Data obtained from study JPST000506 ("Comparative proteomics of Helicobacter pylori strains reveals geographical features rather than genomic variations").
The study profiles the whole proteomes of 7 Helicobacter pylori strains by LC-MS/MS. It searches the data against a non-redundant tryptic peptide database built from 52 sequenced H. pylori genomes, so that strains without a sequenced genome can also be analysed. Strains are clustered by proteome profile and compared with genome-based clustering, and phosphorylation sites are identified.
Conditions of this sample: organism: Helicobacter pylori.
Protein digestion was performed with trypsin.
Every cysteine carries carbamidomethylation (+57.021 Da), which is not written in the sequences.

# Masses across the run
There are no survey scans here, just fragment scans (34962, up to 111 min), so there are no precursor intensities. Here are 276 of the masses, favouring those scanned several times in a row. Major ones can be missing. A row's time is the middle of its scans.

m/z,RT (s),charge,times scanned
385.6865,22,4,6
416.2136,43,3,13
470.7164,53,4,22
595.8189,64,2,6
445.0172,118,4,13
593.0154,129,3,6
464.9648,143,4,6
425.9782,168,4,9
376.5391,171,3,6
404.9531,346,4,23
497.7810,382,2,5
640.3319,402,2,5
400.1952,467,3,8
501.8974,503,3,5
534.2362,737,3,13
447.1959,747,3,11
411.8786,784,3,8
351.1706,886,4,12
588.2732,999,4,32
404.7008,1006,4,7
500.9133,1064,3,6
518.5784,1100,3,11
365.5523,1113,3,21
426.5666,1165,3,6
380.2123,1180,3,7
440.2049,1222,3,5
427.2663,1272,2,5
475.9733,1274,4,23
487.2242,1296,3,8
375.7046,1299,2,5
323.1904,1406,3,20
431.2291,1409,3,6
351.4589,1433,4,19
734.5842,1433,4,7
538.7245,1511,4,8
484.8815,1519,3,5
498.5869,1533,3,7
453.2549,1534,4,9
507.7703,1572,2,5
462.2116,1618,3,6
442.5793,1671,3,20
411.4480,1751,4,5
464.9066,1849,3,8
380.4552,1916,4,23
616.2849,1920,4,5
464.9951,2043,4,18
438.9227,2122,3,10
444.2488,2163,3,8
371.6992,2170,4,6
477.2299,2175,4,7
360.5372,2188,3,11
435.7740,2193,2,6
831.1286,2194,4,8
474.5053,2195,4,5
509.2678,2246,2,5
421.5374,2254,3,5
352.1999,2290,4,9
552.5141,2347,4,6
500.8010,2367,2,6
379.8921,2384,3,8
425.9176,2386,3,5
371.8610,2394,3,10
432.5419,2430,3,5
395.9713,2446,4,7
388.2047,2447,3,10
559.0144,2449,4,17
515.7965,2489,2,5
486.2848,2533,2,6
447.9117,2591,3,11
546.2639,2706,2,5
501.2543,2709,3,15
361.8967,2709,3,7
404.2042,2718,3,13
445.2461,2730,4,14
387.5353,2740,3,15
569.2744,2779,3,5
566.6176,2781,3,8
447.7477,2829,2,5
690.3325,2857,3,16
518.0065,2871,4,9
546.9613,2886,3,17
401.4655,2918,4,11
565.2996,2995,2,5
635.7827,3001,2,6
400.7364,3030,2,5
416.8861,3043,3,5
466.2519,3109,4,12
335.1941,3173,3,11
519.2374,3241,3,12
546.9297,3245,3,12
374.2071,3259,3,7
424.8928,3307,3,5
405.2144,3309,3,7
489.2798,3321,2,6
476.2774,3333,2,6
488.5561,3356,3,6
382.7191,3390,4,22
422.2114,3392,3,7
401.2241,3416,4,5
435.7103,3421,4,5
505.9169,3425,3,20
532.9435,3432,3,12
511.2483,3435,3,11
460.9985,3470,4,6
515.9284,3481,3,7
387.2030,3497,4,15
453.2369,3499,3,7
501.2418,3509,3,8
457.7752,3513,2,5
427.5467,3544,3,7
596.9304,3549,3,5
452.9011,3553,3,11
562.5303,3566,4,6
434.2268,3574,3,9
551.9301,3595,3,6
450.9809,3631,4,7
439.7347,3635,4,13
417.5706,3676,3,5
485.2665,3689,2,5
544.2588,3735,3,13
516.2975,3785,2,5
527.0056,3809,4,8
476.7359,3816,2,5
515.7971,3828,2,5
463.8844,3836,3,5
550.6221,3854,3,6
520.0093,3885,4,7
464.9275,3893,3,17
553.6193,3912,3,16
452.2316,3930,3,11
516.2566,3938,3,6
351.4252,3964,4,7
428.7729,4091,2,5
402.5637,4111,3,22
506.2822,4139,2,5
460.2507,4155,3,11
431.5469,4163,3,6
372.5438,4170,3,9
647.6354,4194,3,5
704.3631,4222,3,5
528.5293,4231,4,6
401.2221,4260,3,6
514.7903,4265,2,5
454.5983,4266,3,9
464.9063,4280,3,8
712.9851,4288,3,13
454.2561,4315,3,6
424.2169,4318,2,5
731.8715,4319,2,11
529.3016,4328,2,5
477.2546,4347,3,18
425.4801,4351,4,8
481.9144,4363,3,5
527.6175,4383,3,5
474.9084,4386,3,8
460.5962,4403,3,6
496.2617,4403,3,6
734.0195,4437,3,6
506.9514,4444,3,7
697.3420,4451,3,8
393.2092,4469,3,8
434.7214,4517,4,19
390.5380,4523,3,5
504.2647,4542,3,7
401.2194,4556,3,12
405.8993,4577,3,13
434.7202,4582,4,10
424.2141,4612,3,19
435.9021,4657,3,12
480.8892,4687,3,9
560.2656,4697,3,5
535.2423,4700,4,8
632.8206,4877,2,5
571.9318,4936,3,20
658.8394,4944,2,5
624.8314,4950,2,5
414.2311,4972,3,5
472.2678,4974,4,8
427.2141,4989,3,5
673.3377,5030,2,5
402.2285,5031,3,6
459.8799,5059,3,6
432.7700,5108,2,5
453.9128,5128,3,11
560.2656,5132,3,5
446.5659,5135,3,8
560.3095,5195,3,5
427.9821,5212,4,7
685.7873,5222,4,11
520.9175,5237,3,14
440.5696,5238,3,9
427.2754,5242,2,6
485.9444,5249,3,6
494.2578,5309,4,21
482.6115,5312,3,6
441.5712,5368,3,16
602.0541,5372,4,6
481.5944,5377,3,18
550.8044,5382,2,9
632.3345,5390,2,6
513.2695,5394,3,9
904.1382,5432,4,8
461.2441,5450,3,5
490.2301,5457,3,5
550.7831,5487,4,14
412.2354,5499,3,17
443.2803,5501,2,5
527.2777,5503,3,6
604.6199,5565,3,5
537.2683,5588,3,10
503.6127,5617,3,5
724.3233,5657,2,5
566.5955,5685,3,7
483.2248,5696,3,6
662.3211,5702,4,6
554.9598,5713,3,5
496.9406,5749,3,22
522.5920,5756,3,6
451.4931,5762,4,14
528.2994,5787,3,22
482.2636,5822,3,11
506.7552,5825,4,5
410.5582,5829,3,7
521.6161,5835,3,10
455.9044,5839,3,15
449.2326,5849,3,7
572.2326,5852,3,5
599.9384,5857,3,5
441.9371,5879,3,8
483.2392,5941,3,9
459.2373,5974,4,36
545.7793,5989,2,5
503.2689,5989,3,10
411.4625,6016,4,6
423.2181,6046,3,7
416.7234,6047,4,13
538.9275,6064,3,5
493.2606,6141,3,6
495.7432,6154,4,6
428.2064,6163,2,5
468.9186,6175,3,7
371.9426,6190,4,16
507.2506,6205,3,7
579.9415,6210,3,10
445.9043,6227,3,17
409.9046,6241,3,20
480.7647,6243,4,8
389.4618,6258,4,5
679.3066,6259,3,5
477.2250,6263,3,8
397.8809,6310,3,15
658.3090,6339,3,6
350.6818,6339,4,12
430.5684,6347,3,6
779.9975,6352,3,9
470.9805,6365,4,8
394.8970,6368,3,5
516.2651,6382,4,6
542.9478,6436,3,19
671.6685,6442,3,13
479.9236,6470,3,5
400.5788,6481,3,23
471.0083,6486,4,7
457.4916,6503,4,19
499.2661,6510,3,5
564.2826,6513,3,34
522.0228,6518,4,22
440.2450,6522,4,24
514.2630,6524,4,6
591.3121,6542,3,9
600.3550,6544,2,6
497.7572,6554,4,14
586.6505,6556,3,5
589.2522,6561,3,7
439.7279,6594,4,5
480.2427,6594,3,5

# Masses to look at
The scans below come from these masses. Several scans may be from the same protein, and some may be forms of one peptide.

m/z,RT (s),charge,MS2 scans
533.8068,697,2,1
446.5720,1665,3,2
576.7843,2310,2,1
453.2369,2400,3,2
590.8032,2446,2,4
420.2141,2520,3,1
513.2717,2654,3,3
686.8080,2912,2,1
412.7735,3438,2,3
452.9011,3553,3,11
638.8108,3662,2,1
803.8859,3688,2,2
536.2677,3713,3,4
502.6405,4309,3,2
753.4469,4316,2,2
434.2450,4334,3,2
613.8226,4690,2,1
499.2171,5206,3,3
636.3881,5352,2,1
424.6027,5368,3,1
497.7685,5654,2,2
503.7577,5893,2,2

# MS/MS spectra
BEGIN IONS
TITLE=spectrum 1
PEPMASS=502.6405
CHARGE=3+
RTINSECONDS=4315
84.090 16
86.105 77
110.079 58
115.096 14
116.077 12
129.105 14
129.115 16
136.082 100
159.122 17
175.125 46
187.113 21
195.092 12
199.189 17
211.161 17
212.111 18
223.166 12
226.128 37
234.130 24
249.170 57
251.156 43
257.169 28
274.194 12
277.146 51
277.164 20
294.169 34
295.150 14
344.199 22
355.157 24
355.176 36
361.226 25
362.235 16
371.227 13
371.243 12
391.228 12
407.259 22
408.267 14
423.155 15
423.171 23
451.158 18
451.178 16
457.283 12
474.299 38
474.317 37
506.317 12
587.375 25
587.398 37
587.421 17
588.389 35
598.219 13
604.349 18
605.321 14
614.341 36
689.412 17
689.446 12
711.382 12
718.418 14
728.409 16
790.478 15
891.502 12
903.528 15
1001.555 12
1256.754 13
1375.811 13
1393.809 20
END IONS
Marked peaks:
  129.115 Imm-R
  251.156 b2
  274.194 y2
  344.199 y3-NH3
  361.226 y3
  407.259 b3
  457.283 y4-NH3
  474.299 y4
  506.317 b4
  587.398 y5
  903.528 y8
  1375.811 y12-NH3
Ranked matches:
1. IHRVPNTTLISVR - 90%

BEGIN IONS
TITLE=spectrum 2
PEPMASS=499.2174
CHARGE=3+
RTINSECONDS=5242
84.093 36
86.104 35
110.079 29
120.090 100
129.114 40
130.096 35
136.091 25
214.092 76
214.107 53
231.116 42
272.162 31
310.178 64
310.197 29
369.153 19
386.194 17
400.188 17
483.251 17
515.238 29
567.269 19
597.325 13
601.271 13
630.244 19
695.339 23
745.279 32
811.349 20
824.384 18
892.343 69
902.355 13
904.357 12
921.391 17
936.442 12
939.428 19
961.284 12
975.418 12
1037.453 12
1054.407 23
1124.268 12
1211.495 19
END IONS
Marked peaks:
  129.114 Imm-R
  231.116 b2-CH4SO
  310.178 y2
  601.271 y9(2+)
  695.339 y5
  824.384 y6
  921.391 y7-H2O
  939.428 y7
  1054.407 b8-NH3
Ranked matches:
1. FM[+15.9949]FDDENRDYK - 99%

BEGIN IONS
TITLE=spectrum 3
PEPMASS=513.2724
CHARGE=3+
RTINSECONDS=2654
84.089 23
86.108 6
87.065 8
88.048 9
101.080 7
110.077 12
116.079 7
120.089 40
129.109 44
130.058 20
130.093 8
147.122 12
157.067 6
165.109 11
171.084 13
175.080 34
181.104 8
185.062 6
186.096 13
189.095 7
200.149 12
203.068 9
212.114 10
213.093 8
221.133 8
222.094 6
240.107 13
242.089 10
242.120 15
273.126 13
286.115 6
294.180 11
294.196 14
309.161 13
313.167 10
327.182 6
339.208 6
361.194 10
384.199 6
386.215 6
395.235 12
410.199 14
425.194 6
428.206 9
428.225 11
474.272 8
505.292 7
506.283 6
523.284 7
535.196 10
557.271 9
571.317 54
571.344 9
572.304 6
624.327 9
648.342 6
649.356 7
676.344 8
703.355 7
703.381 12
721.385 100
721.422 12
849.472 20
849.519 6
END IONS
Marked peaks:
  203.068 b2
  294.180 y2
  361.194 y6(2+)
  395.235 y3
  523.284 y4
  624.327 y5
  703.355 y13-NH3(2+)
  703.381 y6-H2O
  721.385 y6
  849.472 y7
Ranked matches:
1. DSTSANLKPTQTFK - 99%

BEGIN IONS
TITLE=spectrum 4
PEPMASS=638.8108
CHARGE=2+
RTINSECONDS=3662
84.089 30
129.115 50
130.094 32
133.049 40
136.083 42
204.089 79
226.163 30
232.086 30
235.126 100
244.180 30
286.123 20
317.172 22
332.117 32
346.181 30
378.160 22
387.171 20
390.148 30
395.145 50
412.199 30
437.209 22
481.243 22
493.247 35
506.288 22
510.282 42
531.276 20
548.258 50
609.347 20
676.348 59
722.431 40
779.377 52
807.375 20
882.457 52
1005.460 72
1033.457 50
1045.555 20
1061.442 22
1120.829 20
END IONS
Marked peaks:
  129.115 Imm-R
  395.145 b3
  493.247 y4-NH3
  510.282 y4
  609.347 y5
  722.431 y6
  882.457 y7
Ranked matches:
1. CAYCIVPHTR - 90%

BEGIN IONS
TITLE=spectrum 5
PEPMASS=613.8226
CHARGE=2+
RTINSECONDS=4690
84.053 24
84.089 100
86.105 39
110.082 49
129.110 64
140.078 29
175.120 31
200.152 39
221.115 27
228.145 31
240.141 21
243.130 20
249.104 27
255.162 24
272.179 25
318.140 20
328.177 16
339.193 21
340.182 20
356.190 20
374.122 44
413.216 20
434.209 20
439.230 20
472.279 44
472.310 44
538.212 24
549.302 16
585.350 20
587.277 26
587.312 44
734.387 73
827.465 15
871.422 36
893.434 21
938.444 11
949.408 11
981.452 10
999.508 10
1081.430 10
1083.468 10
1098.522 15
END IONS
Marked peaks:
  175.120 y1
  356.190 b3
  472.279 y4
  587.312 y5
  734.387 y6
  938.444 b8-NH3
  999.508 y8
Ranked matches:
1. LNQHFDLSPR - 99%

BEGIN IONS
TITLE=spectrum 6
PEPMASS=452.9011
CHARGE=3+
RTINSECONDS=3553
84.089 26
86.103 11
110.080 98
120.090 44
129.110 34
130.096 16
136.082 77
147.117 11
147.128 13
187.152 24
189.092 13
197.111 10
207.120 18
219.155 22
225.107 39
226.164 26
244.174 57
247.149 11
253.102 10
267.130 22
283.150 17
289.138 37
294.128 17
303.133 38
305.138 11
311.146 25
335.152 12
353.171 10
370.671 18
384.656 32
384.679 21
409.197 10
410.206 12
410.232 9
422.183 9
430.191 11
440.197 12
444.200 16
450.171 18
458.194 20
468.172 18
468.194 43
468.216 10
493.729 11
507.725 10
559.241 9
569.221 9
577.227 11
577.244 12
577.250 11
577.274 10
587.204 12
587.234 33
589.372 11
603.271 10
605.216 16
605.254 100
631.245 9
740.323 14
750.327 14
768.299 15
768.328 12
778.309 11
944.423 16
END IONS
Marked peaks:
  335.152 b3-H2O
  384.656 b6(2+)
  450.171 b4-H2O
  458.194 b7(2+)
  507.725 b8(2+)
  577.250 a5
  587.234 b5-H2O
  589.372 y5
  605.254 b5
  768.299 b6
Ranked matches:
1. HSQDHYFVVPK - 85%

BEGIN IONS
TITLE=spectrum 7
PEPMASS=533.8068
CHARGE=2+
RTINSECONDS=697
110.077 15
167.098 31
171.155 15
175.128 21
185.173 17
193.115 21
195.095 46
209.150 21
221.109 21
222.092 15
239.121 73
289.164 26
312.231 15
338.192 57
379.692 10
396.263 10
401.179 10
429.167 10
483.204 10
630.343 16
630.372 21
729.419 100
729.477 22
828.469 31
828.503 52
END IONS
Marked peaks:
  289.164 y2
  312.231 int VVL
  401.179 y3-NH3
  729.419 y6
  828.503 y7
Ranked matches:
1. THVVLVENR - 90%

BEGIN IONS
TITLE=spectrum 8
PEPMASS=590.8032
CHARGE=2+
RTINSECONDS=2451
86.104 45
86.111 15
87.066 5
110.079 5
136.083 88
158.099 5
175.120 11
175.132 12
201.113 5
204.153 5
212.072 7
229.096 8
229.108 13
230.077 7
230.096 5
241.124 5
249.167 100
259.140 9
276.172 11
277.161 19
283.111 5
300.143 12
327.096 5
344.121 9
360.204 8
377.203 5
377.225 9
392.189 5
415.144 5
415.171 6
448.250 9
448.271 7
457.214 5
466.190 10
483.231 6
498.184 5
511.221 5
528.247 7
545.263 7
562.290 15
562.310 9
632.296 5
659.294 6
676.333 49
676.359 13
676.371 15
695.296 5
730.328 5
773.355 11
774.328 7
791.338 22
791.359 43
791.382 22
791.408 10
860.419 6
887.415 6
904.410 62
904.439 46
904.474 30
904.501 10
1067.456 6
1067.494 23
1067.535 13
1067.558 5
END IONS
Marked peaks:
  175.120 y1
  259.140 b2-H2O
  276.172 y2
  448.250 y4
  545.263 y5-NH3
  562.290 y5
  659.294 y6-NH3
  676.333 y6
  773.355 y7-H2O
  774.328 y7-NH3
  791.359 y7
  887.415 b8-H2O
  904.439 y8
  1067.494 y9
Ranked matches:
1. IYLDNNATTR - 99%

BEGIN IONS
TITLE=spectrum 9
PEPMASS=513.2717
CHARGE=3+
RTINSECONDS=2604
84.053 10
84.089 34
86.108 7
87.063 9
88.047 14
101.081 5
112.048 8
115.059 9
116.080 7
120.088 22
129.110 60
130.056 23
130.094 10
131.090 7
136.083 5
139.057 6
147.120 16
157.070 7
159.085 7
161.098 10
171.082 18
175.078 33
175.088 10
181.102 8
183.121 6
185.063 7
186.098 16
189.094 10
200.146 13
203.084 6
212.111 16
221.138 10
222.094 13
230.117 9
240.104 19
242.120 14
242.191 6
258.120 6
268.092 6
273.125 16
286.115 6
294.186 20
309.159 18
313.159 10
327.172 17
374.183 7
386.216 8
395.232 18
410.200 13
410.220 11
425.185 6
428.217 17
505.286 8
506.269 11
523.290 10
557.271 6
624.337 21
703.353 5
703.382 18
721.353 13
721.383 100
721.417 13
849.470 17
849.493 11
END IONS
Same precursor as scan 3. The peaks in common include scan 3's y2, y3, y4, y5 and y6.
Marked peaks:
  294.186 y2
  395.232 y3
  428.217 int PTQT
  505.286 y4-H2O
  506.269 y4-NH3
  523.290 y4
  624.337 y5
  703.382 y6-H2O
  721.383 y6
  849.493 y7
Ranked matches:
1. DSTSANLKPTQTFK - 90%

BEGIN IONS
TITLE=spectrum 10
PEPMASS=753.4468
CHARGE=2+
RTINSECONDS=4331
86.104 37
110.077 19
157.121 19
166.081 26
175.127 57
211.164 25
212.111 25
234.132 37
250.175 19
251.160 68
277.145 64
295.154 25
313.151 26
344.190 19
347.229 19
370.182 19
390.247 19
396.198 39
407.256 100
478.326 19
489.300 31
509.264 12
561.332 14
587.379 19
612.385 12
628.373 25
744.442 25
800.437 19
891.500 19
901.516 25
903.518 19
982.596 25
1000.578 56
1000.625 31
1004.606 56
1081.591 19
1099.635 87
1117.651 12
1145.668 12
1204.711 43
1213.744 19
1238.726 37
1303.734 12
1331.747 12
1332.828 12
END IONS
Marked peaks:
  344.190 y3-NH3
  407.256 b3
  587.379 y5
  628.373 y11(2+)
  744.442 parent-H2O(2+)
  800.437 b7-H2O
  903.518 y8
  1000.578 y9
  1099.635 y10
  1145.668 b10
  1238.726 y11-NH3
  1331.747 b12
Ranked matches:
1. IHRVPNTTLISVR - 99%

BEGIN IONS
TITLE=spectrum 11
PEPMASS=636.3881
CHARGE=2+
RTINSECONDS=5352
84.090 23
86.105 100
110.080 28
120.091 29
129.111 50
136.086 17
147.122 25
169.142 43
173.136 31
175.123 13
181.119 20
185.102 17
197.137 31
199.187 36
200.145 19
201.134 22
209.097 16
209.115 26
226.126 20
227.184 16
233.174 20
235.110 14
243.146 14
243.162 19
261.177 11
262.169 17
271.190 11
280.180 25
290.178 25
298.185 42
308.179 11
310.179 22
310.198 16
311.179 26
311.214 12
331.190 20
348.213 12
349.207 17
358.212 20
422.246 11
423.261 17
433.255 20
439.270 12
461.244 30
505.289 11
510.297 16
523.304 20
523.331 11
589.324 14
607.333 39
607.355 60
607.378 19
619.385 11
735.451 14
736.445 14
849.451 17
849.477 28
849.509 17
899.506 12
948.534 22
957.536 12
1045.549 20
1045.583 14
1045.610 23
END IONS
Marked peaks:
  310.179 y2
  423.261 y3
  510.297 y4
  523.304 y9(2+)
  589.324 y5-H2O
  607.355 y5
  735.451 y6
  849.477 y7
  849.509 b8
  948.534 y8
  1045.610 y9
Ranked matches:
1. LLPVNKPSLYK - 99%

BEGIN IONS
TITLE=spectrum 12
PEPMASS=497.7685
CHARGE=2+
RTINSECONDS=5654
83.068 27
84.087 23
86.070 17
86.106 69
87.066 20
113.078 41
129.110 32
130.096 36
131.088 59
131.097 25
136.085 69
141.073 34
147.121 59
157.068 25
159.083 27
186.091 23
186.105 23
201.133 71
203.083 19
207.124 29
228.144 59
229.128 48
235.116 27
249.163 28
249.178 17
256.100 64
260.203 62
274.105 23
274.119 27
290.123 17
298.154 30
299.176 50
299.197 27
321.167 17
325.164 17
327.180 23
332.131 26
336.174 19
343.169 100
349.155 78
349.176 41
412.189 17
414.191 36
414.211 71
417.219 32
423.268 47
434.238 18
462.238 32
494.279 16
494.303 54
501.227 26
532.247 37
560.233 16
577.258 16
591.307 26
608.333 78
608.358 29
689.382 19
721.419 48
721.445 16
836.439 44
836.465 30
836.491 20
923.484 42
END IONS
Marked peaks:
  274.105 b3
  423.268 y3
  462.238 y8(2+)
  494.303 y4
  501.227 b5
  591.307 y5-NH3
  608.333 y5
  721.419 y6
  836.439 y7
  923.484 y8
Ranked matches:
1. ASDLNAYIK - 99%

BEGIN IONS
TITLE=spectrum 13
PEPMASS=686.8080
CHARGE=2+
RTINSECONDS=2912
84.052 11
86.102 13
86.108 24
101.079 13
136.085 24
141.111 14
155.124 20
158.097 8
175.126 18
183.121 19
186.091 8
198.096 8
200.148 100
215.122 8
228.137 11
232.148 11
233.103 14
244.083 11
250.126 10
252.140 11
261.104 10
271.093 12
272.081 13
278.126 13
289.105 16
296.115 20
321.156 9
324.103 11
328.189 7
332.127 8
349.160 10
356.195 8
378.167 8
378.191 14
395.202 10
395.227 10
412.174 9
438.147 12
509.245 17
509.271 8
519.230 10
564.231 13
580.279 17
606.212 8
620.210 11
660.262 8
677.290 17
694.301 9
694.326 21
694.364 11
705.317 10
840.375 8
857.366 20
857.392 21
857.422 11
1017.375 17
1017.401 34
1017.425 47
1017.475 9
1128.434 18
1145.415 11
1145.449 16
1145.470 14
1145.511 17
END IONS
Marked peaks:
  228.137 b2
  356.195 b3
  395.202 y3
  438.147 int CYN
  509.245 y4
  580.279 y5
  677.290 y6-NH3
  694.326 y6
  840.375 y7-NH3
  857.392 y7
  1017.425 y8
  1128.434 y9-NH3
  1145.470 y9
Ranked matches:
1. NIQCYNANYGR - 99%

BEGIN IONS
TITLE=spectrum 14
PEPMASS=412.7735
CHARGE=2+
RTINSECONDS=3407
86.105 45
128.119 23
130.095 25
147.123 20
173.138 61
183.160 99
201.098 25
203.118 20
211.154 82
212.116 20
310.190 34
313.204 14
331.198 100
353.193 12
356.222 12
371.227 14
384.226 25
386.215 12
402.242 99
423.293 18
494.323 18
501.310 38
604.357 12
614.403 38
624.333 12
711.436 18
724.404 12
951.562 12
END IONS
Marked peaks:
  331.198 y3
  356.222 y7(2+)
  384.226 y4-H2O
  402.242 y4
  423.293 b4
  501.310 y5
  711.436 y7
Ranked matches:
1. LPLVAPSK - 98%

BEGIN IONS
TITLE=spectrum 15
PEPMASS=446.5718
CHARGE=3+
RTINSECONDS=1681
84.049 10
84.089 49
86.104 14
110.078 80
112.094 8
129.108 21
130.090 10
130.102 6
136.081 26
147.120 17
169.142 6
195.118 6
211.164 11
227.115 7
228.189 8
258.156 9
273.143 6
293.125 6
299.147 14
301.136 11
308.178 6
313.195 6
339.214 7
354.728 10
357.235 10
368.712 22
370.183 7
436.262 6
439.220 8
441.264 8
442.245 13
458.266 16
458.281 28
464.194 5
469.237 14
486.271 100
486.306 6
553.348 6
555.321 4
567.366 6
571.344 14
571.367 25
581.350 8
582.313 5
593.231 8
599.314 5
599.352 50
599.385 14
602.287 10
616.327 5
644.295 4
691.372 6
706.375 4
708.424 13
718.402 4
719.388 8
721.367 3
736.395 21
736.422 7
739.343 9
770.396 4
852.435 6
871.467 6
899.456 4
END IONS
Marked peaks:
  339.214 b3-H2O
  368.712 b6(2+)
  370.183 y5(2+)
  439.220 y3
  464.194 int HYY
  469.237 b4-NH3
  486.271 b4
  581.350 b5-H2O
  582.313 b5-NH3
  599.352 b5
  602.287 y4
  708.424 a6
  718.402 b6-H2O
  719.388 b6-NH3
  736.422 b6
  739.343 y5
  852.435 y6
  899.456 b7
Ranked matches:
1. RVTELHYYEK - 90%

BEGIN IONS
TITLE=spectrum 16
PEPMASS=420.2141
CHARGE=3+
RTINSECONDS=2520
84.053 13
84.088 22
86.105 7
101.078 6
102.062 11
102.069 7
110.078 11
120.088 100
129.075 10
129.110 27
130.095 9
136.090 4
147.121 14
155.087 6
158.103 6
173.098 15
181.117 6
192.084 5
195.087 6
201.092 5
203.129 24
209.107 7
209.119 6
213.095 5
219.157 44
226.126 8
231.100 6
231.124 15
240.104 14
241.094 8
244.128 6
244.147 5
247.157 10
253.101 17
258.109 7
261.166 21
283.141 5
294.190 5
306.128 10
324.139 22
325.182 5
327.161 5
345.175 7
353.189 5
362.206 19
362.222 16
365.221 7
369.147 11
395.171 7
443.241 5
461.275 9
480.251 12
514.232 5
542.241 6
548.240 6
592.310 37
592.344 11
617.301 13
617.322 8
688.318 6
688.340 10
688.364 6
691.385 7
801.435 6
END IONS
Marked peaks:
  201.092 b2
  365.221 y3
  480.251 y4
  548.240 b10-NH3(2+)
  617.301 y5
  688.340 y6
  801.435 y7
Ranked matches:
1. AEEQIAHDAFK - 90%

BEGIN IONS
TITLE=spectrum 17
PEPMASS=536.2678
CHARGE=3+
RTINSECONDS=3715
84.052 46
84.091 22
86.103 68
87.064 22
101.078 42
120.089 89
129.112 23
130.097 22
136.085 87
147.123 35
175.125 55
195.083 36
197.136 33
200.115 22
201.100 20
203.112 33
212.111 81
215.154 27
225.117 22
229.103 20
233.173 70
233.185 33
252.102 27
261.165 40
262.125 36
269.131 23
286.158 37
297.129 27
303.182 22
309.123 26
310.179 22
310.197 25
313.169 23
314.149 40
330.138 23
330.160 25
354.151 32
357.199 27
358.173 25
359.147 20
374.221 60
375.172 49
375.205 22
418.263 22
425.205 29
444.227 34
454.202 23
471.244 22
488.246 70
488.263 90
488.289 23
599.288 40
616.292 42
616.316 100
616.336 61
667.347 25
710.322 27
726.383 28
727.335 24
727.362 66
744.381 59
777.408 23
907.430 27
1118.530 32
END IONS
Marked peaks:
  261.165 b2
  286.158 y2-NH3
  303.182 y2
  314.149 int QNA
  357.199 b3-H2O
  358.173 b3-NH3
  374.221 y3
  375.172 int PNY
  375.205 b3
  471.244 b4-H2O
  488.263 y4
  599.288 y5-NH3
  616.316 y5
  727.362 y6-NH3
  744.381 y6
  907.430 y7
  1118.530 y9
Ranked matches:
1. LFNNPNYQQNAQR - 99%

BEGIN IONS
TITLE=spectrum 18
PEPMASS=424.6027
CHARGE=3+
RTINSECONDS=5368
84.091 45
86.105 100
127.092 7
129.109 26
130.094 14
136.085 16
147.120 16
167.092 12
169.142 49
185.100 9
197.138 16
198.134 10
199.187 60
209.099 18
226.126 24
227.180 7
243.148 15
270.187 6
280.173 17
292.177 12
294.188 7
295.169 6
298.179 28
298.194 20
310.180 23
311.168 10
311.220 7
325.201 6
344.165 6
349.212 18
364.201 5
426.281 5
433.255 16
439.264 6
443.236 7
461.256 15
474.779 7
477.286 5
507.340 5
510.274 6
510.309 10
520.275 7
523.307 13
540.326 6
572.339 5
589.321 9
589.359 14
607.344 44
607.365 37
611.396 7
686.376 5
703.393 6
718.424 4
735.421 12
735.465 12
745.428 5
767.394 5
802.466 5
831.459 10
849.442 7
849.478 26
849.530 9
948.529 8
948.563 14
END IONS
The same neutral mass as scan 11, at another charge and at about the same time. Recurring here: that scan's y2, y5, y7 and y9(2+).
Marked peaks:
  295.169 y5-H2O(2+)
  310.180 y2
  474.779 y8(2+)
  523.307 y9(2+)
  607.344 y5
  718.424 y6-NH3
  831.459 y7-H2O
  849.478 y7
  849.530 b8
  948.563 y8
Ranked matches:
1. LLPVNKPSLYK - 99%

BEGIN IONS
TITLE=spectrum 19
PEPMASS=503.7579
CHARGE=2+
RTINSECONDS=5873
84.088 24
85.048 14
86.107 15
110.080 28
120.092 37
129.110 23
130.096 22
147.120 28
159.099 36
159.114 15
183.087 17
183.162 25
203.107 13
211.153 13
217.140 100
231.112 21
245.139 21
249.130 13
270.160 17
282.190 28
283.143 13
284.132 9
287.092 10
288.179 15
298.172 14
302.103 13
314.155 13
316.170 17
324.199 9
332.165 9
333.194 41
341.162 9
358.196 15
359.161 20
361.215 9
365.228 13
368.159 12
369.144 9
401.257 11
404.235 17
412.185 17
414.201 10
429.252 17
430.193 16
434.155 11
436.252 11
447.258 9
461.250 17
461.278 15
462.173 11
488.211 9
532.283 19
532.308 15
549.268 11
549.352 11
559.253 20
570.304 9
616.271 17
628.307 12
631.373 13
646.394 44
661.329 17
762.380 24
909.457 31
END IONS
Marked peaks:
  316.170 y2-NH3
  333.194 y2
  404.235 y3
  461.250 y4
  532.283 y5
  661.329 y6
  762.380 y7
  909.457 y8
Ranked matches:
1. PFTEAGAWK - 99%

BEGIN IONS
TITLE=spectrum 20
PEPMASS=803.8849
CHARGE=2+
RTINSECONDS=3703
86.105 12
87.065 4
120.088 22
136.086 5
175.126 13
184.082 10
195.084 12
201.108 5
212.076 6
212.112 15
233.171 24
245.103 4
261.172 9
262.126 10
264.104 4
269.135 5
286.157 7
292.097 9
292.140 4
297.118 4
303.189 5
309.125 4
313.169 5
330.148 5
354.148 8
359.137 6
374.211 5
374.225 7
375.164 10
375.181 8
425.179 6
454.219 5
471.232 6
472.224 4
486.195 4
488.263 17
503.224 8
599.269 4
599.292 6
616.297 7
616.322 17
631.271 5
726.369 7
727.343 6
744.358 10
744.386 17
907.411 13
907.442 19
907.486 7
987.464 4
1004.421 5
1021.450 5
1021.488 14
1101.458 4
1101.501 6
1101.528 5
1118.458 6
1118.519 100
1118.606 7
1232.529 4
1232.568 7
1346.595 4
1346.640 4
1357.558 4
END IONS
The same neutral mass as scan 17, at another charge and at about the same time. The peaks in common include scan 17's y3, y4, y5, y6, y7 and y9.
Marked peaks:
  286.157 y2-NH3
  374.211 y3
  454.219 y7(2+)
  471.232 b4-H2O
  472.224 b4-NH3
  488.263 y4
  503.224 int PNYQ
  599.292 y5-NH3
  616.322 y5
  727.343 y6-NH3
  744.386 y6
  907.442 y7
  1021.488 y8
  1101.501 b9-H2O
  1118.519 y9
  1232.568 y10
  1346.640 y11
Ranked matches:
1. LFNNPNYQQNAQR - 99%

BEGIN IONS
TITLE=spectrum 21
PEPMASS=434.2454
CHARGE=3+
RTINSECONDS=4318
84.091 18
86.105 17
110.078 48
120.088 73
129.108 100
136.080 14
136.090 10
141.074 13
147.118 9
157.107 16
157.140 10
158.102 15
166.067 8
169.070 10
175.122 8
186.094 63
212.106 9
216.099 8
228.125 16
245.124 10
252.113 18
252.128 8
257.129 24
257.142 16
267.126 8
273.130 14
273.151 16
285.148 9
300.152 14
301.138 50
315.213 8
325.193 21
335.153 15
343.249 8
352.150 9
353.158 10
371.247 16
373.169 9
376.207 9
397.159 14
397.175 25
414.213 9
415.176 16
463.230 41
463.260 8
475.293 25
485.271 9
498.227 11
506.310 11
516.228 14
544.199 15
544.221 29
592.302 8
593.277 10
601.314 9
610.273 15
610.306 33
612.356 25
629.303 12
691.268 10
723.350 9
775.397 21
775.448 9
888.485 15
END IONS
Marked peaks:
  475.293 y4
  612.356 y5
  775.397 y6
  888.485 y7
Ranked matches:
1. GVANAIYHNTIK - 90%

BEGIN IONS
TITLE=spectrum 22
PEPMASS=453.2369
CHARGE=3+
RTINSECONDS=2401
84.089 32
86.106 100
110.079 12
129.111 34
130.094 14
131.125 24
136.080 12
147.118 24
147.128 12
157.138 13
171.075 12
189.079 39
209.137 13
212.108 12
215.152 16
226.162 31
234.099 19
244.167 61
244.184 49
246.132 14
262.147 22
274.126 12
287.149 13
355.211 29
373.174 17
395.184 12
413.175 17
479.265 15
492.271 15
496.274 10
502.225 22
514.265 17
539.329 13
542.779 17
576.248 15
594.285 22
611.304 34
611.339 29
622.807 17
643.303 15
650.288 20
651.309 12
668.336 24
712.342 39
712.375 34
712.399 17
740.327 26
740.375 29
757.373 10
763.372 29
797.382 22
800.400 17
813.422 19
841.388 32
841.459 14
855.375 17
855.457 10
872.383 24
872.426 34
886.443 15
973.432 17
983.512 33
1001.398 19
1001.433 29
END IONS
Marked peaks:
  244.167 y2
  246.132 a2
  274.126 b2
  492.271 y8(2+)
  542.779 y9(2+)
  622.807 y10(2+)
  983.512 y8
Ranked matches:
1. LCTPLREDEPK - 90%

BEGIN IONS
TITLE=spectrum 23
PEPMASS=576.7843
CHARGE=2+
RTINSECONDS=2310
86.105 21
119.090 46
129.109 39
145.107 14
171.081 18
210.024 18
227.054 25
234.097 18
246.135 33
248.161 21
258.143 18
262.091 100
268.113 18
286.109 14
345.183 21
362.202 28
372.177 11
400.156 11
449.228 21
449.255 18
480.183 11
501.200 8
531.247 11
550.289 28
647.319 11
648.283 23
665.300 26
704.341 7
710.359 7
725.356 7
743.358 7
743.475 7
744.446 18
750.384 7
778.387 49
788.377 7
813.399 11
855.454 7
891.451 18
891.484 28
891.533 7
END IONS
Marked peaks:
  248.161 y2
  345.183 y3-NH3
  362.202 y3
  449.228 y4
  550.289 y5
  648.283 y6-NH3
  665.300 y6
  704.341 b6
  778.387 y7
  891.484 y8
Ranked matches:
1. TCLLDTSNTK - 99%

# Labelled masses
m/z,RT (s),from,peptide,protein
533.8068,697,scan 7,THVVLVENR,miaB
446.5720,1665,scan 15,RVTELHYYEK,dapA
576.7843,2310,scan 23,TCLLDTSNTK,Lipoprotein (A0AAE7TRS9)
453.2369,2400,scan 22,LCTPLREDEPK,gatC
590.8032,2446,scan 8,IYLDNNATTR,iscS
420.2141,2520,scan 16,AEEQIAHDAFK,Lipopolysaccharide biosynthesis protein (A0A377RRI9)
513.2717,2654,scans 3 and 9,DSTSANLKPTQTFK,gatA
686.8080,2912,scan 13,NIQCYNANYGR,"3',5'-cyclic-nucleotide phosphodiesterase (A0A518YFT3)"
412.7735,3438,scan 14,LPLVAPSK,dapA
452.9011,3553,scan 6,HSQDHYFVVPK,gatC
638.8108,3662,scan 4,CAYCIVPHTR,miaB
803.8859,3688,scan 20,LFNNPNYQQNAQR,HP_0232 (or a close relative)
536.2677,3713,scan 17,LFNNPNYQQNAQR,HP_0232 (or a close relative)
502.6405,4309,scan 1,IHRVPNTTLISVR,a variant or close relative of iscS
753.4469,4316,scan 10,IHRVPNTTLISVR,a variant or close relative of iscS
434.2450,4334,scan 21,GVANAIYHNTIK,Lipopolysaccharide biosynthesis protein (A0A377RRI9)
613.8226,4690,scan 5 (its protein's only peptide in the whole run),LNQHFDLSPR,fliI (rests on one peptide)
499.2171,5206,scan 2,FM[+15.9949]FDDENRDYK,"3',5'-cyclic-nucleotide phosphodiesterase (A0A518YFT3)"
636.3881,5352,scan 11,LLPVNKPSLYK,a variant or close relative of psd
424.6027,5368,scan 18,LLPVNKPSLYK,a variant or close relative of psd
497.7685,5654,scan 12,ASDLNAYIK,gatA
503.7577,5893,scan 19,PFTEAGAWK,miaB

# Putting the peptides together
- Scans 1, 8 and 10: 2 peptides of Cysteine desulfurase IscS (iscS, Q9ZML2) or of its close relatives.
- Scans 2 and 13: 2 peptides of 3',5'-cyclic-nucleotide phosphodiesterase (CV728_05325, A0A518YFT3). These scans cover residues 27-37 and 180-190 of its 348 residues.
- Scans 3, 9 and 12: 2 peptides of Glutamyl-tRNA(Gln) amidotransferase subunit A (gatA, A0A7K1P0N0). These scans cover residues 28-36 and 211-224 of its 453 residues.
- Scans 4, 7 and 19: 3 peptides of tRNA-2-methylthio-N(6)-dimethylallyladenosine synthase (miaB, P56131). These scans cover residues 152-161, 334-342 and 376-384 of its 437 residues.
- Scans 6 and 22: 2 peptides of Glutamyl-tRNA(Gln) amidotransferase subunit C (gatC, O25626). These scans cover residues 55-65 and 80-90 of its 93 residues.
- Scans 14 and 15: 2 peptides of 4-hydroxy-tetrahydrodipicolinate synthase (dapA, A0A7K1NYU9). These scans cover residues 177-186 and 276-283 of its 300 residues.
- Scans 16 and 21: 2 peptides of Lipopolysaccharide biosynthesis protein (NCTC13094_00884, A0A377RRI9). These scans cover residues 228-239 and 318-328 of its 388 residues.